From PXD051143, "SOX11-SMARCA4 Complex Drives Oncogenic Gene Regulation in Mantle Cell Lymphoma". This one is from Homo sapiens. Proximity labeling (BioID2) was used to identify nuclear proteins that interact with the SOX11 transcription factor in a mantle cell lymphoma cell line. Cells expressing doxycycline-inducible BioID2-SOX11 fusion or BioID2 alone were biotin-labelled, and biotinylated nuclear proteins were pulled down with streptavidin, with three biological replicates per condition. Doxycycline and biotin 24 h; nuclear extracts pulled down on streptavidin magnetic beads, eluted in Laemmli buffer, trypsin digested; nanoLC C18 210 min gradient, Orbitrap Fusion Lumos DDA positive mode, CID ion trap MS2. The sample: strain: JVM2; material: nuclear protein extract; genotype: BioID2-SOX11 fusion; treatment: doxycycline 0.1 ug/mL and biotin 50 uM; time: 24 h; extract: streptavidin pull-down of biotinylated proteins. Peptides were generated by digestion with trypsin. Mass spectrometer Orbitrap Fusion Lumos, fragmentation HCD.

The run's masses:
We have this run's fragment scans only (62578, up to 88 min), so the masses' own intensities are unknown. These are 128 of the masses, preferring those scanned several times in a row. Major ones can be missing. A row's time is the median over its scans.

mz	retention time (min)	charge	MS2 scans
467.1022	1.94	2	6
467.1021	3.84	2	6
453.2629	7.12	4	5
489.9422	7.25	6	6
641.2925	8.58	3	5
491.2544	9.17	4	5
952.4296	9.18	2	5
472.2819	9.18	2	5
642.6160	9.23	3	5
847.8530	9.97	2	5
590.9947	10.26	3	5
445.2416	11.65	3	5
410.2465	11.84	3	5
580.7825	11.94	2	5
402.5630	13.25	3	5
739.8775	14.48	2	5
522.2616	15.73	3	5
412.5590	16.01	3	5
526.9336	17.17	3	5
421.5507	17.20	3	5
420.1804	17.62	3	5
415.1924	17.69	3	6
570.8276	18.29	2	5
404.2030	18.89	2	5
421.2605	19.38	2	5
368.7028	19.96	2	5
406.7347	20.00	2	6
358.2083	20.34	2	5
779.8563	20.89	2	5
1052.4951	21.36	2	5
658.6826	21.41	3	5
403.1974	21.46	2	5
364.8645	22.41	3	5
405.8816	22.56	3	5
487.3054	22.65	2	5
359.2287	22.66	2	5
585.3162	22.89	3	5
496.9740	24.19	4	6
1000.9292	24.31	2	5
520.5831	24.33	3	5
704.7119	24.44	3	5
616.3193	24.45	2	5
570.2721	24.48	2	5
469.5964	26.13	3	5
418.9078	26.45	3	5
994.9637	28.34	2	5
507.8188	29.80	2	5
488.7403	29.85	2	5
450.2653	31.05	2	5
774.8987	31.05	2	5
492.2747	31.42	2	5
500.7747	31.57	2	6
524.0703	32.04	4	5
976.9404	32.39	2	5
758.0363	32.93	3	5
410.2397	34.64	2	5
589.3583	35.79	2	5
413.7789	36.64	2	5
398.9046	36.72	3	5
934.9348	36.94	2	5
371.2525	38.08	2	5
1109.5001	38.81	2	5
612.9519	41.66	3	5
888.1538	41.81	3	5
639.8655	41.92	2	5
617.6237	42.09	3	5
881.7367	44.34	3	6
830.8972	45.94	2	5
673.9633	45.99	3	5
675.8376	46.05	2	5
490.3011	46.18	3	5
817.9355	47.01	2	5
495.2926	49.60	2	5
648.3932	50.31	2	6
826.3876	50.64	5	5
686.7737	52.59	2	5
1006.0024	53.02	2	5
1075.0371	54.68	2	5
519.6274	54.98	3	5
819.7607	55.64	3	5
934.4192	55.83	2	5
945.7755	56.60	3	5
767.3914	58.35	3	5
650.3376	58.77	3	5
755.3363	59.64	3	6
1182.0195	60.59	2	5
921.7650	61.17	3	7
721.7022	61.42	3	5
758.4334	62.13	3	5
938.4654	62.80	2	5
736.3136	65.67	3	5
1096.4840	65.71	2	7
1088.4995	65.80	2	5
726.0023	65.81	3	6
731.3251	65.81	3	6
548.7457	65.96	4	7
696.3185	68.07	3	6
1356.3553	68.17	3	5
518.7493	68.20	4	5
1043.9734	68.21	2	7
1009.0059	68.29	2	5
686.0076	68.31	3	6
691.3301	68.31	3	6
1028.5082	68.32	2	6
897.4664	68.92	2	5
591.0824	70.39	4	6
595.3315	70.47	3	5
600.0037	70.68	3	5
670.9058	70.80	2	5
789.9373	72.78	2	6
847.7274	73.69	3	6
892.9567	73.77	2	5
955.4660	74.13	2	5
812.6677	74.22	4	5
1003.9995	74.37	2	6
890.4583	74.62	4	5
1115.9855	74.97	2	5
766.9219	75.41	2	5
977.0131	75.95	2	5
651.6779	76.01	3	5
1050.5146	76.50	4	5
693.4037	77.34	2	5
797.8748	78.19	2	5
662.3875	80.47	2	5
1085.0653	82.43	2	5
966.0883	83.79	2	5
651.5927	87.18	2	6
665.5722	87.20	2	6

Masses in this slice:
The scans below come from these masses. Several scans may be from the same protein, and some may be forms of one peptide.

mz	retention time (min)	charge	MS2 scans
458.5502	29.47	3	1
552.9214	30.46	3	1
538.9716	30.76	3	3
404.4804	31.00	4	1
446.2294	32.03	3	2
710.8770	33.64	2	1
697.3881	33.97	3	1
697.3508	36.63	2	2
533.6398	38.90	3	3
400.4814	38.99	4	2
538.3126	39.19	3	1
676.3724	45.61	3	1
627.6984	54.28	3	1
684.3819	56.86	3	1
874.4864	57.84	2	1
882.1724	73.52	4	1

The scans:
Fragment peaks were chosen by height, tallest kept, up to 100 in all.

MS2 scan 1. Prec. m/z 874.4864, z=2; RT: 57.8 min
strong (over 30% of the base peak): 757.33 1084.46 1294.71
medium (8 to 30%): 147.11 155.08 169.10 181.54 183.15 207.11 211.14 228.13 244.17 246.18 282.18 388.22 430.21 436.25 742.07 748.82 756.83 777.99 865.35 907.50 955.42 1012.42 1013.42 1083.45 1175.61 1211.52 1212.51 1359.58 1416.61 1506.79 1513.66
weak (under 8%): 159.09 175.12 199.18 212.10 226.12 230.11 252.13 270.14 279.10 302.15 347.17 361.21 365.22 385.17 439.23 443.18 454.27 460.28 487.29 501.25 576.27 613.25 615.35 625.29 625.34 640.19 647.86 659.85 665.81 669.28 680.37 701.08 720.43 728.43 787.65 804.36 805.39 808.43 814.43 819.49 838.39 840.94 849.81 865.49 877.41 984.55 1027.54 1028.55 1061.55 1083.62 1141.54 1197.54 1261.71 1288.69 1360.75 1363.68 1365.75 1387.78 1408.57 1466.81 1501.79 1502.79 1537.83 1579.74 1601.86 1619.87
Rank 1: PLATAPNVQQIQVPGSK (very high)
Protein: Protein lin-54 homolog (LIN54, Q6MZP7)
Peak assignments: y12 at 1294.71; y4 at 388.22; b3 at 282.18; y1 at 147.11; b5-H2O at 436.25; b2 at 211.14; a2 at 183.15; b5 at 454.27; b4-H2O at 365.22; y13 at 1365.75; int TAP at 270.14; y15 at 1537.83; y9 at 984.55; y14 at 1466.81; int PNVQ at 439.23; y12^2 at 647.86; int PNVQQI at 680.37; y6 at 615.35; y7 at 728.43; b16 at 1601.86; int TAP-H2O at 252.13; y5 at 487.29; y10 at 1083.62; b13 at 1360.75

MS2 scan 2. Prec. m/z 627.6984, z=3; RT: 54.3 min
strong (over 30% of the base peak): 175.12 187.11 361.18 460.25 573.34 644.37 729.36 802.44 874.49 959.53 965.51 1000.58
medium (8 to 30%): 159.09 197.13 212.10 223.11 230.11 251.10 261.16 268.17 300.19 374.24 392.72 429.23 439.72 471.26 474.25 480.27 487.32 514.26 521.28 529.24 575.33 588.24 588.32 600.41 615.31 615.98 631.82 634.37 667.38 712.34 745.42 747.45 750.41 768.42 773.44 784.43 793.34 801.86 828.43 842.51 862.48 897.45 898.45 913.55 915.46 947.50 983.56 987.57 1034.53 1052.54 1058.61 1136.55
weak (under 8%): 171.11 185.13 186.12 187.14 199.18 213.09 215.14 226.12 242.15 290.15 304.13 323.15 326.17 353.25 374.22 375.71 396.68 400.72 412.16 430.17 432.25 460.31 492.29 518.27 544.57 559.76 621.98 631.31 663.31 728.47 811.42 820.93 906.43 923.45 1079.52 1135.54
Rank 1: LGAQTPVTISANQIILNK (high)
Protein: Protein lin-54 homolog (LIN54, Q6MZP7)
Peak assignments: y9 at 1000.58; b8-H2O at 750.41; y4 at 487.32; y7 at 842.51; y8 at 913.55; y3 at 374.24; b8 at 768.42; b5 at 471.26; y5 at 600.41; y2 at 261.16; b7 at 667.38; y9-NH3 at 983.56; y6 at 728.47; b2 at 171.11; b3 at 242.15

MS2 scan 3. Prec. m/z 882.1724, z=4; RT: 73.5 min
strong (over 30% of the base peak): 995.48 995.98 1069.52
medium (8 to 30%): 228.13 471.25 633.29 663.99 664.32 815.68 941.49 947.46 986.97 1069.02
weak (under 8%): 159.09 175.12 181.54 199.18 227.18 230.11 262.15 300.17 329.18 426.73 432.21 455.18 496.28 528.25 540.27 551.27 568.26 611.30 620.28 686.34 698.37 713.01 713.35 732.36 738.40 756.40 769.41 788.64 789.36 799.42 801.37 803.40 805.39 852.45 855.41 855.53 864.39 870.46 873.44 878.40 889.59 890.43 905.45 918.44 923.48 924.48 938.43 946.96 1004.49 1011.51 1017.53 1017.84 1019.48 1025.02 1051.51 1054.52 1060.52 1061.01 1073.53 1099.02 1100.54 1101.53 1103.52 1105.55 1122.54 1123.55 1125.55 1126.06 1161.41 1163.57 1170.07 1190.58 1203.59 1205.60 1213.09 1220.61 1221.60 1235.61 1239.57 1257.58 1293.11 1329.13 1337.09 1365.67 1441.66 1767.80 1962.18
Rank 1: QVEDLLTAAC(+57.02)SSIFPGAGTN(+0.98)QELALHC(+57.02)LHESR (very low); else QVEDLLTAAC(+57.02)SSIFPGAGTNQELALHC(+57.02)LHESR picked at isotope +1 (very low); else QVEDLLTAAC(+57.02)SSIFPGAGTNQ(+0.98)ELALHC(+57.02)LHESR (very low)
Protein: Mitotic deacetylase-associated SANT domain protein (MIDEAS, Q6PJG2), if the peptide is right
Peak assignments (first sequence): y18^2 at 995.98; y19^2 at 1069.52; y18^3 at 664.32; y17^2 at 947.46; b2 at 228.13; y18-H2O^2 at 986.97; b9 at 941.49; y20^2 at 1126.06; y19^3 at 713.35; y22^2 at 1213.09; b8 at 870.46; y19-NH3^2 at 1061.01; b12-H2O at 1257.58; y2 at 262.15; y7 at 938.43; y10 at 1235.61; y8 at 1051.51; b7 at 799.42; y9 M+1 at 1123.55; a3 at 329.18; y4 at 528.25; b10 at 1101.53; y6 at 801.37; int AGT at 230.11; b8-H2O at 852.45; b5-NH3 at 568.26; b9-NH3 at 924.48; y9 at 1122.54; b9-H2O at 923.48; y19-H2O^2 at 1060.52; int LL at 227.18; b4-NH3 at 455.18; y23^2 at 1293.11; int LL-CO at 199.18; a10 at 1073.53; b6 at 698.37; y1 at 175.12

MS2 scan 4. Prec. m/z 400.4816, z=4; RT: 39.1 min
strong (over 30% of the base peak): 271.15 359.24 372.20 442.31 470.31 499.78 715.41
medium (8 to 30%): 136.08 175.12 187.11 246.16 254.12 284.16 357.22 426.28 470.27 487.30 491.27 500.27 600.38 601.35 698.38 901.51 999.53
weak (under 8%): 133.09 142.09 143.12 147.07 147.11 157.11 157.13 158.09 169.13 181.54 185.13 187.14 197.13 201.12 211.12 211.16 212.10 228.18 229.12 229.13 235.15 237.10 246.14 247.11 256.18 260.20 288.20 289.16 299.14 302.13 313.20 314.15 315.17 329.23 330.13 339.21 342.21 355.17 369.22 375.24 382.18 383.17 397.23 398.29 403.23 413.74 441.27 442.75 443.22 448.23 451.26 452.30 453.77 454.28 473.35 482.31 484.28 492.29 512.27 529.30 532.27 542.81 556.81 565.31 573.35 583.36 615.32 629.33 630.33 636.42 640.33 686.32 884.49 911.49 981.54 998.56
Rank 1: RVTIMPK(+58.01)DIQLAR (moderate)
Protein: Histone H3.1 (H3C1, P68431) (or a close relative), if the peptide is right
Peak assignments: b4 at 470.31; y8^2 at 499.78; a4 at 442.31; y6 at 715.41; y3 at 359.24; b5 at 601.35; y7 at 901.51; b3 at 357.22; b8^2 at 500.27; y1 at 175.12; y2 at 246.16; y6-NH3 at 698.38; y5 at 600.38; int PK(+58.01) at 284.16; y4-NH3 at 470.27; y4 at 487.30; b8 at 999.53; a5 at 573.35; y7^2 at 451.26; y8 at 998.56; y7-NH3^2 at 442.75; y1-NH3 at 158.09; b3-H2O at 339.21; b2 at 256.18; y2-NH3 at 229.13; a3 at 329.23; int PK(+58.01)DIQ at 640.33; int VT at 201.12; int PK(+58.01)DI at 512.27; b9^2 at 556.81; y5-NH3 at 583.36; b4-H2O at 452.30; int K(+58.01)D at 302.13; y3-NH3 at 342.21; int LA at 185.13; y1-H2O at 157.11; y9^2 at 565.31; int LA-CO at 157.13; int DI at 229.12; a2 at 228.18

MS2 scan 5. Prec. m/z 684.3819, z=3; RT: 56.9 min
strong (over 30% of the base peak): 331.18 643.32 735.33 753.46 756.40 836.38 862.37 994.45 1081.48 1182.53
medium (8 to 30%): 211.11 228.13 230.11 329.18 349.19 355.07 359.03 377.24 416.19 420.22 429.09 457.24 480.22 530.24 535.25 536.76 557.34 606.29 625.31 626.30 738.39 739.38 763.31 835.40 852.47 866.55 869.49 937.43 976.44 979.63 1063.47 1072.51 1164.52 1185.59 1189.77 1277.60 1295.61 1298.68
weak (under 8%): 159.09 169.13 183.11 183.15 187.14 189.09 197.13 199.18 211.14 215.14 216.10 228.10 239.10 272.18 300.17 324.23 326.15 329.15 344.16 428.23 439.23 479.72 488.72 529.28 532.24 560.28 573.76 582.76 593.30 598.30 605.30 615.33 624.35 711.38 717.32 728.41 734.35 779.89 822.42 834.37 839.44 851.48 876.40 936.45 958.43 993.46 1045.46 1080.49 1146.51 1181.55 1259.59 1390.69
Rank 1: AREDSGM(+15.99)VPLIIPVSVPVR (high)
Protein: Mitotic deacetylase-associated SANT domain protein (MIDEAS, Q6PJG2)
Peak assignments: y7 at 753.46; b8 at 862.37; b10 at 1072.51; b11 at 1185.59; y8 at 866.55; y7^2 at 377.24; b7 at 763.31; b12 at 1298.68; y9 at 979.63; b10^2 at 536.76; y5 at 557.34; b9^2 at 480.22; y11 at 1189.77; b11^2 at 593.30; int PLI at 324.23; b4-NH3^2 at 228.10

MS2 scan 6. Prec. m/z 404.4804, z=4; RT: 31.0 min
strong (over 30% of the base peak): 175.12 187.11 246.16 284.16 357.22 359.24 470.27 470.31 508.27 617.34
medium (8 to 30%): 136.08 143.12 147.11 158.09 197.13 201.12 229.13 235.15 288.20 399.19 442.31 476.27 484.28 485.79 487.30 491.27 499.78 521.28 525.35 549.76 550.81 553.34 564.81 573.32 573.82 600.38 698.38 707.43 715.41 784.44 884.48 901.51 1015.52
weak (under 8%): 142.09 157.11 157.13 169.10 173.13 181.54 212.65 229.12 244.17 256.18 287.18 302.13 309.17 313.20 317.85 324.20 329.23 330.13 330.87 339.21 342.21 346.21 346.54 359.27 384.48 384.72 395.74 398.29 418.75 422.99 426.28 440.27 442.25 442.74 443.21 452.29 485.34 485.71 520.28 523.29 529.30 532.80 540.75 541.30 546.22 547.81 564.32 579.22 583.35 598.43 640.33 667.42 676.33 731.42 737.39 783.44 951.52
Rank 1: RVTIM(+15.99)PK(+58.01)DIQLAR (moderate)
Protein: Histone H3.1 (H3C1, P68431) (or a close relative), if the peptide is right
Peak assignments: y3 at 359.24; b4 at 470.31; b8^2 at 508.27; y4-NH3 at 470.27; b5 at 617.34; y1 at 175.12; y2 at 246.16; b3 at 357.22; int PK(+58.01) at 284.16; int PK(+58.01)D at 399.19; a4 at 442.31; y6-NH3 at 698.38; y8-NH3^2 at 491.27; y6 at 715.41; y8^2 at 499.78; b5-CH4SO at 553.34; y2-NH3 at 229.13; y7 at 901.51; int VT at 201.12; b8 at 1015.52; y4 at 487.30; b9^2 at 564.81; y1-NH3 at 158.09; y7-NH3 at 884.48; y5 at 600.38; y5-NH3 at 583.35; b3-H2O at 339.21; int VT-CO at 173.13; b2 at 256.18; a3 at 329.23; b8-CH4SO at 951.52; int PK(+58.01)DIQ at 640.33; b5^2 at 309.17; int DI at 229.12; y7-H2O^2 at 442.25; y7-NH3^2 at 442.74; y3-NH3 at 342.21; y1-H2O at 157.11; int M(+15.99)PK(+58.01)D at 546.22; b4-H2O at 452.29; int K(+58.01)D at 302.13

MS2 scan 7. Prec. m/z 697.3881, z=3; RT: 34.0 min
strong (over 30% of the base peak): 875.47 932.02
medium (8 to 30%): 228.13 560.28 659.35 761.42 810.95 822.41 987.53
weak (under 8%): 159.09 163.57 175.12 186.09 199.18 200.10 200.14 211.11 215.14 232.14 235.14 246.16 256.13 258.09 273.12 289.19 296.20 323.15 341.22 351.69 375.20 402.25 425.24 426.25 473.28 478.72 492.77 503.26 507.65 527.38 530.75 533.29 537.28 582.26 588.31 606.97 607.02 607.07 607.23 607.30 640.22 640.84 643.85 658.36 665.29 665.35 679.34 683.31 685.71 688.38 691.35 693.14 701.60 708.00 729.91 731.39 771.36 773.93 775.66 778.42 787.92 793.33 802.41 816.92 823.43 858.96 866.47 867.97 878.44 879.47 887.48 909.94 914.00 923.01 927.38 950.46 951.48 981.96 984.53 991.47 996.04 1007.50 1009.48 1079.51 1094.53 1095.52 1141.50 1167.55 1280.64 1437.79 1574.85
Rank 1: VQLEVGR(+28.03)PQAPLNSFHAAK (high)
Protein: Mitotic deacetylase-associated SANT domain protein (MIDEAS, Q6PJG2)
Peak assignments: y17^2 at 932.02; y16^2 at 875.47; b2 at 228.13; y15^2 at 810.95; y14^2 at 761.42; y18-NH3^2 at 987.53; y9 at 984.53; b2-NH3 at 211.11; y17-H2O^2 at 923.01; y4 at 426.25; int QA at 200.10; y16-H2O^2 at 866.47; y18^2 at 996.04; b3 at 341.22; y8 at 887.48; y3 at 289.19; y12^2 at 640.84; y9^2 at 492.77; a2 at 200.14

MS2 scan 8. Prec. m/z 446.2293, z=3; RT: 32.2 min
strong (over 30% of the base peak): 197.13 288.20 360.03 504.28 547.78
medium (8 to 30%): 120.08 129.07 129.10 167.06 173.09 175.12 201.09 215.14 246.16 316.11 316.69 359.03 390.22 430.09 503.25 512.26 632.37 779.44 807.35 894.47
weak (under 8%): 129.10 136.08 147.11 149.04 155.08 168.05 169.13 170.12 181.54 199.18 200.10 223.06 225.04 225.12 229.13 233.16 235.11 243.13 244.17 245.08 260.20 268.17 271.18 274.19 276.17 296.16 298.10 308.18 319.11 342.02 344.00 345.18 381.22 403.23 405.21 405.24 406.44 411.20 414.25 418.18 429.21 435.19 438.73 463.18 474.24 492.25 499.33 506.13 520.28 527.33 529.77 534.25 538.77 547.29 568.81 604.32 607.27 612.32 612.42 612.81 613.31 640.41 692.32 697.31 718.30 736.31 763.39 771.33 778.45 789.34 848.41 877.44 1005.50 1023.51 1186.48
Rank 1: EIAQ(+0.98)DFKTDLR (very high)
Protein: Histone H3.1 (H3C1, P68431) (or a close relative)
Peak assignments: y2 at 288.20; y9^2 at 547.78; y4 at 504.28; a2 at 215.14; y5 at 632.37; y8-H2O^2 at 503.25; y7 at 894.47; y6^2 at 390.22; y6 at 779.44; y1 at 175.12; int AQ(+0.98) at 201.09; int AQ(+0.98)D at 316.11; int AQ(+0.98)-CO at 173.09; y8^2 at 512.26; immonium F at 120.08; y5^2 at 316.69; y3 at 403.23; b2-H2O at 225.12; int FK at 276.17; int Q(+0.98)D at 245.08; int DFKT at 492.25; y9-H2O^2 at 538.77; b3-H2O at 296.16; y6-H2O^2 at 381.22; int KTD at 345.18; y8 at 1023.51; y7-H2O^2 at 438.73; b2 at 243.13; y2-NH3 at 271.18; y7-NH3 at 877.44; y10^2 at 604.32; int AQ(+0.98)DF at 463.18; y5-NH3^2 at 308.18; y8-H2O at 1005.50

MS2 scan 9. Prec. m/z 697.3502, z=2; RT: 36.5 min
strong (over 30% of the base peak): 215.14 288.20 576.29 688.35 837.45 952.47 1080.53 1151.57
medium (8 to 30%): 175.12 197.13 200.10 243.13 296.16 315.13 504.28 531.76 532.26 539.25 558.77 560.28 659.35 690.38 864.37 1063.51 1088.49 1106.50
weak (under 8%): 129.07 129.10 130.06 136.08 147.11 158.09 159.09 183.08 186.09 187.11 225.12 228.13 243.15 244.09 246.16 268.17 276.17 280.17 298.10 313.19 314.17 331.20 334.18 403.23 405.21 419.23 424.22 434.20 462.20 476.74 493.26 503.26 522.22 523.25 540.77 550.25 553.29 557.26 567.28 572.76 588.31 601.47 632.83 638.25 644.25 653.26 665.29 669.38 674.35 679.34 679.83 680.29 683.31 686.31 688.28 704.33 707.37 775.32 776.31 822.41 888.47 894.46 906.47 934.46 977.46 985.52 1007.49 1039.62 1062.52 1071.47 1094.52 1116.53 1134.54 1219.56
Relative to scan 8, the neutral mass is about 57.02 Da heavier. The peaks in common include scan 8's b2, y1, y2, y3 and y4. Moved by the same mass, divided by the ion's charge: scan 8's y8 to 1080.53, y8^2 to 540.77, y9^2 to 576.29, y10^2 to 632.83.
Rank 1: EIAQDFK(+58.01)TDLR (moderate)
Protein: Histone H3.1 (H3C1, P68431) (or a close relative), if the peptide is right
Peak assignments: y7 at 952.47; y9 at 1151.57; y2 at 288.20; y9^2 at 576.29; y6 at 837.45; a2 at 215.14; y8 at 1080.53; precursor-H2O^2 at 688.35; y5 at 690.38; y4 at 504.28; y8-NH3^2 at 532.26; b2 at 243.13; int AQD at 315.13; y8-NH3 at 1063.51; int AQ at 200.10; b9-H2O at 1088.49; b3-H2O at 296.16; y1 at 175.12; y8-H2O^2 at 531.76; b9 at 1106.50; b5-H2O at 539.25; y8^2 at 540.77; b2-H2O at 225.12; b3 at 314.17; y7^2 at 476.74; y3 at 403.23; int QD at 244.09; int IAQ at 313.19; y6^2 at 419.23; y9-NH3 at 1134.54; y8-H2O at 1062.52; int FK(+58.01) at 334.18; y10^2 at 632.83; y1-NH3 at 158.09; b5 at 557.26; y7-H2O at 934.46; b4-H2O at 424.22; y9-H2O^2 at 567.28; int DFK(+58.01)T at 550.25; int AQDF at 462.20; b6-H2O at 686.31; b6 at 704.33

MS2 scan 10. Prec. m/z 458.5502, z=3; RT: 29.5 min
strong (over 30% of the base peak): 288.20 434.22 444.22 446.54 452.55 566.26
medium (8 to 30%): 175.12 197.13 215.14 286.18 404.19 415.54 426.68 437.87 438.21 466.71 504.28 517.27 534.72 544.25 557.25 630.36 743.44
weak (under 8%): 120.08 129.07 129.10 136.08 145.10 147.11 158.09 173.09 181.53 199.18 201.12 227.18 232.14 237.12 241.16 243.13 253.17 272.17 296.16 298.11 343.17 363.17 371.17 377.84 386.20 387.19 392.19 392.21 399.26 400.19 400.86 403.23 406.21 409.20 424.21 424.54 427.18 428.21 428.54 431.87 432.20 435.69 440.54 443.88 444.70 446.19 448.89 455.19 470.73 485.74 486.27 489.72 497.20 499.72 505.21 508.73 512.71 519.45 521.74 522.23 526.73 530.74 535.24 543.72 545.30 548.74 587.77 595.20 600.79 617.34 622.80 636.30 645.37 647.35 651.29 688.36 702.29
Relative to scan 8, the neutral mass is about 36.96 Da heavier. Shared peaks include scan 8's b2, y1, y2, y3 and y4. Moved by the same mass, divided by the ion's charge: scan 8's y8^2 to 530.74, y9^2 to 566.26, y10^2 to 622.80.
Rank 1: EIAQDFKTDLR and a calcium ion in place of two protons (+37.947 Da), position not fixed by the fragments (high)
Protein: Histone H3.1 (H3C1, P68431) (or a close relative)
Peak assignments: precursor-H2O^3 at 452.55; y2 at 288.20; y9^2 at 566.26; a2 at 215.14; y1 at 175.12; y10^3 at 415.54; y7^2 at 466.71; b7-H2O^2 at 426.68; b9-H2O^2 at 534.72; a3 at 286.18; y4 at 504.28; y9-H2O^2 at 557.25; y3 at 403.23; b7^2 at 435.69; y9^3 at 377.84; b7-NH3^2 at 427.18; y10^2 at 622.80; b9^2 at 543.72; immonium F at 120.08; y8^2 at 530.74; y8-NH3^2 at 522.23; y3-NH3 at 386.20; y4-H2O at 486.27; b5 at 595.20; b2 at 243.13; b3-H2O at 296.16; y1-NH3 at 158.09; y8-H2O^2 at 521.74

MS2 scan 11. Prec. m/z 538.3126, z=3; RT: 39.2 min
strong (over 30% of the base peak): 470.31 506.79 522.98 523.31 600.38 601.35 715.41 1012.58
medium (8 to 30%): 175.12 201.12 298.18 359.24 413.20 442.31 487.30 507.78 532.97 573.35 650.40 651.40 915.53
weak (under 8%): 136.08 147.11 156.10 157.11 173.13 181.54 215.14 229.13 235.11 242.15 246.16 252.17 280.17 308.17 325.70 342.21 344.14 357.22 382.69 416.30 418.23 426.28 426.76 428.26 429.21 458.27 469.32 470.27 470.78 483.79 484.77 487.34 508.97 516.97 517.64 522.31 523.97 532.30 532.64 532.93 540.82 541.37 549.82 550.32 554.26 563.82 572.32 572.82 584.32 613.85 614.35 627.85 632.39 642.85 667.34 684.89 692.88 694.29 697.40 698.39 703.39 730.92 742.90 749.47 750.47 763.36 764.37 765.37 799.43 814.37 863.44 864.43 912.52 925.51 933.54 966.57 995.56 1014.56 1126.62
Rank 1: RVTIMPK(+72.02)DIQLAR (moderate)
Protein: Histone H3.1 (H3C1, P68431) (or a close relative), if the peptide is right
Peak assignments: b5 at 601.35; y6 at 715.41; y8^2 at 506.79; b4 at 470.31; y8 at 1012.58; y5 at 600.38; y4 at 487.30; a5 at 573.35; int PK(+72.02) at 298.18; int VT at 201.12; y7 at 915.53; y3 at 359.24; a4 at 442.31; y1 at 175.12; int PK(+72.02)D at 413.20; precursor-NH3^3 M+1 at 532.97; precursor-NH3^3 at 532.64; b10^2 at 627.85; b3 at 357.22; y2 at 246.16; y9^2 M+1 at 572.82; b9^2 at 563.82; y9^2 at 572.32; y7^2 at 458.27; int VT-CO at 173.13; precursor-H2O^3 at 532.30; int IQ at 242.15; y6-H2O at 697.40; y8-NH3 at 995.56; y3-NH3 at 342.21; b5-NH3 at 584.32; y2-NH3 at 229.13; y4-NH3 at 470.27; int MPK(+72.02) at 429.21; b9 at 1126.62; y1-H2O at 157.11; int TI at 215.14

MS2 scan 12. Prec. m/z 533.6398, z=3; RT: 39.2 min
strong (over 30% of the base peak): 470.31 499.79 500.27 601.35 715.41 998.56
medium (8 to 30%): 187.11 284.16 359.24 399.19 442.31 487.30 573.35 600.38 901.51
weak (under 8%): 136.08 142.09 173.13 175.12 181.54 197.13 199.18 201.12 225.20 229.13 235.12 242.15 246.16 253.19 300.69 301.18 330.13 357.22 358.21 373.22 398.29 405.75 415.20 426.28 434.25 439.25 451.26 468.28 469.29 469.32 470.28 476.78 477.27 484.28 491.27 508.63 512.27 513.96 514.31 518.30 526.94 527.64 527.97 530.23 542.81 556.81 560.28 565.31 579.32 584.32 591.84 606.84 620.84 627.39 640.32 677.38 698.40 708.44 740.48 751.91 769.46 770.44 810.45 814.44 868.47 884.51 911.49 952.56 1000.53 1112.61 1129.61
Rank 1: RVTIMPK(+58.01)DIQLAR (moderate)
Protein: Histone H3.1 (H3C1, P68431) (or a close relative), if the peptide is right
Peak assignments: b5 at 601.35; y6 at 715.41; y8^2 at 499.79; b4 at 470.31; y8 at 998.56; b8^2 at 500.27; y5 at 600.38; a5 at 573.35; y4 at 487.30; y7 at 901.51; int PK(+58.01) at 284.16; y3 at 359.24; int PK(+58.01)D at 399.19; a4 at 442.31; y1 at 175.12; precursor-NH3^3 at 527.97; y9^2 at 565.31; b3 at 357.22; y2 at 246.16; b10^2 at 620.84; precursor-H2O^3 at 527.64; b9^2 at 556.81; y6^2 at 358.21; int PK(+58.01)DI at 512.27; int VT at 201.12; b9 at 1112.61; y7^2 at 451.26; b8-H2O^2 at 491.27; y4-NH3 at 470.28; b11^2 at 677.38; y2-NH3 at 229.13; b7 at 884.51; int IQ at 242.15; int VT-CO at 173.13; y4-H2O at 469.29; b5^2 at 301.18; b6 at 698.40; int MPK(+58.01) at 415.20; int MPK(+58.01)D at 530.23; b5-NH3 at 584.32; y9 at 1129.61; y5^2 at 300.69

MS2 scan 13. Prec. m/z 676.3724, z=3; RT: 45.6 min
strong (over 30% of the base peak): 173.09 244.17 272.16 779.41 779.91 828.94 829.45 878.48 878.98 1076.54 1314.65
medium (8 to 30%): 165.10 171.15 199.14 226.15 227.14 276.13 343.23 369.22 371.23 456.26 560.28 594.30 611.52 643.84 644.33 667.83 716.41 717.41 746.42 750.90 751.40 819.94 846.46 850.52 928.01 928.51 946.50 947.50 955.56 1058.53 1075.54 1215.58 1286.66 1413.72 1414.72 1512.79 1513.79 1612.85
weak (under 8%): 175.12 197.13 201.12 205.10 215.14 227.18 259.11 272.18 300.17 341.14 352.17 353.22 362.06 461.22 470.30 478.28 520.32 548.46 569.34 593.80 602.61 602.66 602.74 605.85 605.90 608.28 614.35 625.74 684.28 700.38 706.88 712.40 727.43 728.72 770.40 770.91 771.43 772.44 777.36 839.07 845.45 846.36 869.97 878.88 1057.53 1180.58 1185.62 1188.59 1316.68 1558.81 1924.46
Rank 1: TAVVVGTITDDVRVQ(+0.98)EVPK (high)
Protein: Large ribosomal subunit protein eL18 (RPL18, Q07020)
Peak assignments: y15^2 M+1 at 829.45; y14^2 M+1 at 779.91; y16^2 M+1 at 878.98; y2 at 244.17; y14^2 at 779.41; y15^2 at 828.94; b3 at 272.16; b2 at 173.09; y16^2 at 878.48; b4 at 371.23; y11 at 1286.66; y2-NH3 at 227.14; y13^2 M+1 at 751.40; y3 at 343.23; y17^2 at 928.01; y11^2 M+1 at 644.33; y11^2 at 643.84; y2-H2O at 226.15; y8 at 955.56; y15-H2O^2 at 819.94; y13^2 at 750.90; b4-H2O at 353.22; y8^2 at 478.28; y14-H2O^2 M+1 at 770.91; b5 at 470.30; y10 at 1185.62; y16-NH3^2 at 869.97; y14-H2O^2 at 770.40

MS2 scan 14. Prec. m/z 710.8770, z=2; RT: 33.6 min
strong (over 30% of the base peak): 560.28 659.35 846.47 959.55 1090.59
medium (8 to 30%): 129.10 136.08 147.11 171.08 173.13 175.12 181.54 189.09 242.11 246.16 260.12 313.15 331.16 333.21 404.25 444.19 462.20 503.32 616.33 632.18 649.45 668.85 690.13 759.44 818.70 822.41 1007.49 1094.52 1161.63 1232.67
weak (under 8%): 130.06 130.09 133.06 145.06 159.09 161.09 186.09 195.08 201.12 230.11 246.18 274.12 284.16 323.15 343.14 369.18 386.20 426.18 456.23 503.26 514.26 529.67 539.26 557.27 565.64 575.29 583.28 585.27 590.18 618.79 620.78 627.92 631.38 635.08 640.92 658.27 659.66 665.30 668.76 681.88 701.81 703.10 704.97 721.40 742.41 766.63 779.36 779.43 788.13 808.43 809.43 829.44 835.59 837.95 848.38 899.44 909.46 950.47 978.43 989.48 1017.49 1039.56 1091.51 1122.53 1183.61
Rank 1: TSAAMLSQQVASVK (very high)
Protein: Mitotic deacetylase-associated SANT domain protein (MIDEAS, Q6PJG2)
Peak assignments: y8 at 846.47; y9 at 959.55; y10 at 1090.59; y11 at 1161.63; b4 at 331.16; b3-H2O at 242.11; b3 at 260.12; y12 at 1232.67; y7 at 759.44; y4 at 404.25; y3 at 333.21; y1 at 147.11; b5 at 462.20; y5 at 503.32; b2-H2O at 171.08; y1-H2O at 129.10; b2 at 189.09; int LS-CO at 173.13; b5-H2O at 444.19; b4-H2O at 313.15; b6-H2O at 557.27; int SAA at 230.11; int QVAS at 386.20; y6 at 631.38; a2 at 161.09; int AAM at 274.12; y7-NH3 at 742.41; b10 at 1017.49; b6 at 575.29; int LS at 201.12; y1-NH3 at 130.09; y8-NH3 at 829.44; y2 at 246.18

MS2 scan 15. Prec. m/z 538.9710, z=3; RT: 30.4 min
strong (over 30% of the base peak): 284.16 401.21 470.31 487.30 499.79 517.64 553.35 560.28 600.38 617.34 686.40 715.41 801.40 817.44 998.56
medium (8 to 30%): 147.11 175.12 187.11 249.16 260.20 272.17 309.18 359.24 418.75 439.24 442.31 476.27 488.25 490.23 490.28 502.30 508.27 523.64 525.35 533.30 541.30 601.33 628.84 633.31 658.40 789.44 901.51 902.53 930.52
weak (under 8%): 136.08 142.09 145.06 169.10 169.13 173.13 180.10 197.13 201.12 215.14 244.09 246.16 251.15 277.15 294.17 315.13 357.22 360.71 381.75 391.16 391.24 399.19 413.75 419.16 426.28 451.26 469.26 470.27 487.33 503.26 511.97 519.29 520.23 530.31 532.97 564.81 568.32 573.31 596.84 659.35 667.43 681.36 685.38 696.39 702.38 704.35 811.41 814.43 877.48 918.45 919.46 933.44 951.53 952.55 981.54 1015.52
Rank 1: RVTIM(+15.99)PK(+58.01)DIQLAR (moderate)
Protein: Histone H3.1 (H3C1, P68431) (or a close relative), if the peptide is right
Peak assignments: y6 at 715.41; precursor-CH4SO^3 at 517.64; y8 at 998.56; b5 at 617.34; b4 at 470.31; y8^2 at 499.79; y5 at 600.38; int PK(+58.01) at 284.16; y4 at 487.30; b5-CH4SO at 553.35; b8^2 at 508.27; y7 at 901.51; y1 at 175.12; a4 at 442.31; precursor-NH3^3 at 533.30; b5^2 at 309.18; y3 at 359.24; b10^2 at 628.84; y9-CH4SO^2 at 541.30; b3 at 357.22; int PK(+58.01)D at 399.19; b9^2 at 564.81; y9^2 at 573.31; y2 at 246.16; precursor-H2O^3 at 532.97; int VT-CO at 173.13; int VT at 201.12; b8 at 1015.52; b11^2 at 685.38; y4-NH3 at 470.27; b8-CH4SO at 951.53; b6-H2O at 696.39; int TI at 215.14; int TI-H2O at 197.13; y7^2 at 451.26; y8-NH3 at 981.54

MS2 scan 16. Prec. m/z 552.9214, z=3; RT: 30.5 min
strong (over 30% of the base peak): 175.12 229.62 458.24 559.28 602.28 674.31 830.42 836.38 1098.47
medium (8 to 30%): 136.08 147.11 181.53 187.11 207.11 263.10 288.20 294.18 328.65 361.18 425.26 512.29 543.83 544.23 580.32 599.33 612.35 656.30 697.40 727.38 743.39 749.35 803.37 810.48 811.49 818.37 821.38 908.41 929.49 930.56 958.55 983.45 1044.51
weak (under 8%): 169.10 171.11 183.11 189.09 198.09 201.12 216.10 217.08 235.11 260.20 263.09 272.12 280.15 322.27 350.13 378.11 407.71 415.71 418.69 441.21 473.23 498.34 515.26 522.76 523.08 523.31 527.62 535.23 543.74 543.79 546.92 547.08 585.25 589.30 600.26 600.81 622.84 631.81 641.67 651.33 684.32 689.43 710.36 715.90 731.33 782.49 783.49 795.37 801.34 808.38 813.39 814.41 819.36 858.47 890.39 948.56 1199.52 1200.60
Rank 1: KSEQEFSFDTPADR (very high)
Protein: Protein SCAF11 (SCAF11, Q99590)
Peak assignments: y4 at 458.24; y6 at 674.31; y5 at 559.28; b7 at 836.38; y4^2 at 229.62; b5 at 602.28; b9 at 1098.47; y1 at 175.12; y6-H2O at 656.30; b6 at 749.35; b7-H2O at 818.37; y7 at 821.38; y8 at 908.41; y3 at 361.18; y7-H2O at 803.37; y6-H2O^2 at 328.65; b8 at 983.45; int FD at 263.10; int FS-CO at 207.11; int SE at 217.08; y5^2 at 280.15; b10^2 at 600.26; int FS at 235.11; y4-NH3 at 441.21; y8-H2O at 890.39; precursor-H2O^3 at 546.92; b10 at 1199.52; b7-NH3 at 819.36; b4 at 473.23; b7^2 at 418.69; b12^2 at 684.32; int SFD at 350.13; int SE-CO at 189.09; b6-H2O at 731.33; int PA at 169.10; a7 at 808.38; b5-NH3 at 585.25

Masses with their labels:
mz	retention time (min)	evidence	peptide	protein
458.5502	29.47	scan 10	EIAQDFKTDLR, carrying a calcium ion in place of two protons (+37.947 Da) at an undetermined site	H3C1 (or a close relative)
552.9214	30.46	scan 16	KSEQEFSFDTPADR	SCAF11
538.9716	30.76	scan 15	RVTIM(+15.99)PK(+58.01)DIQLAR (uncertain)	H3C1 (or a close relative), if the peptide is right
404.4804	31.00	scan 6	RVTIM(+15.99)PK(+58.01)DIQLAR (uncertain)	H3C1 (or a close relative), if the peptide is right
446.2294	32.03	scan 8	EIAQ(+0.98)DFKTDLR	H3C1 (or a close relative)
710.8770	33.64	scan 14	TSAAMLSQQVASVK	MIDEAS
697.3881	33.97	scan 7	VQLEVGR(+28.03)PQAPLNSFHAAK	MIDEAS
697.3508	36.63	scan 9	EIAQDFK(+58.01)TDLR (uncertain)	H3C1 (or a close relative), if the peptide is right
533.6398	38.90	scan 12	RVTIMPK(+58.01)DIQLAR (uncertain)	H3C1 (or a close relative), if the peptide is right
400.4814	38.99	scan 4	RVTIMPK(+58.01)DIQLAR (uncertain)	H3C1 (or a close relative), if the peptide is right
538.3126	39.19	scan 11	RVTIMPK(+72.02)DIQLAR (uncertain)	H3C1 (or a close relative), if the peptide is right
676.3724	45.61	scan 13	TAVVVGTITDDVRVQ(+0.98)EVPK	RPL18
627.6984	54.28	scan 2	LGAQTPVTISANQIILNK	LIN54
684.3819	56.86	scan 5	AREDSGM(+15.99)VPLIIPVSVPVR	MIDEAS
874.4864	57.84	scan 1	PLATAPNVQQIQVPGSK	LIN54
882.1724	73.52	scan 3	QVEDLLTAAC(+57.02)SSIFPGAGTN(+0.98)QELALHC(+57.02)LHESR (only a guess)	MIDEAS, if the peptide is right

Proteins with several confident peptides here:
- Scans 1 and 2: 2 peptides of Protein lin-54 homolog (LIN54, Q6MZP7). These scans cover residues 102-119 and 341-357 of its 749 residues.
- Scans 5, 7 and 14: 3 peptides of Mitotic deacetylase-associated SANT domain protein (MIDEAS, Q6PJG2). These scans cover residues 83-96, 187-205 and 516-534 of its 1045 residues. Scan 3 may belong here too.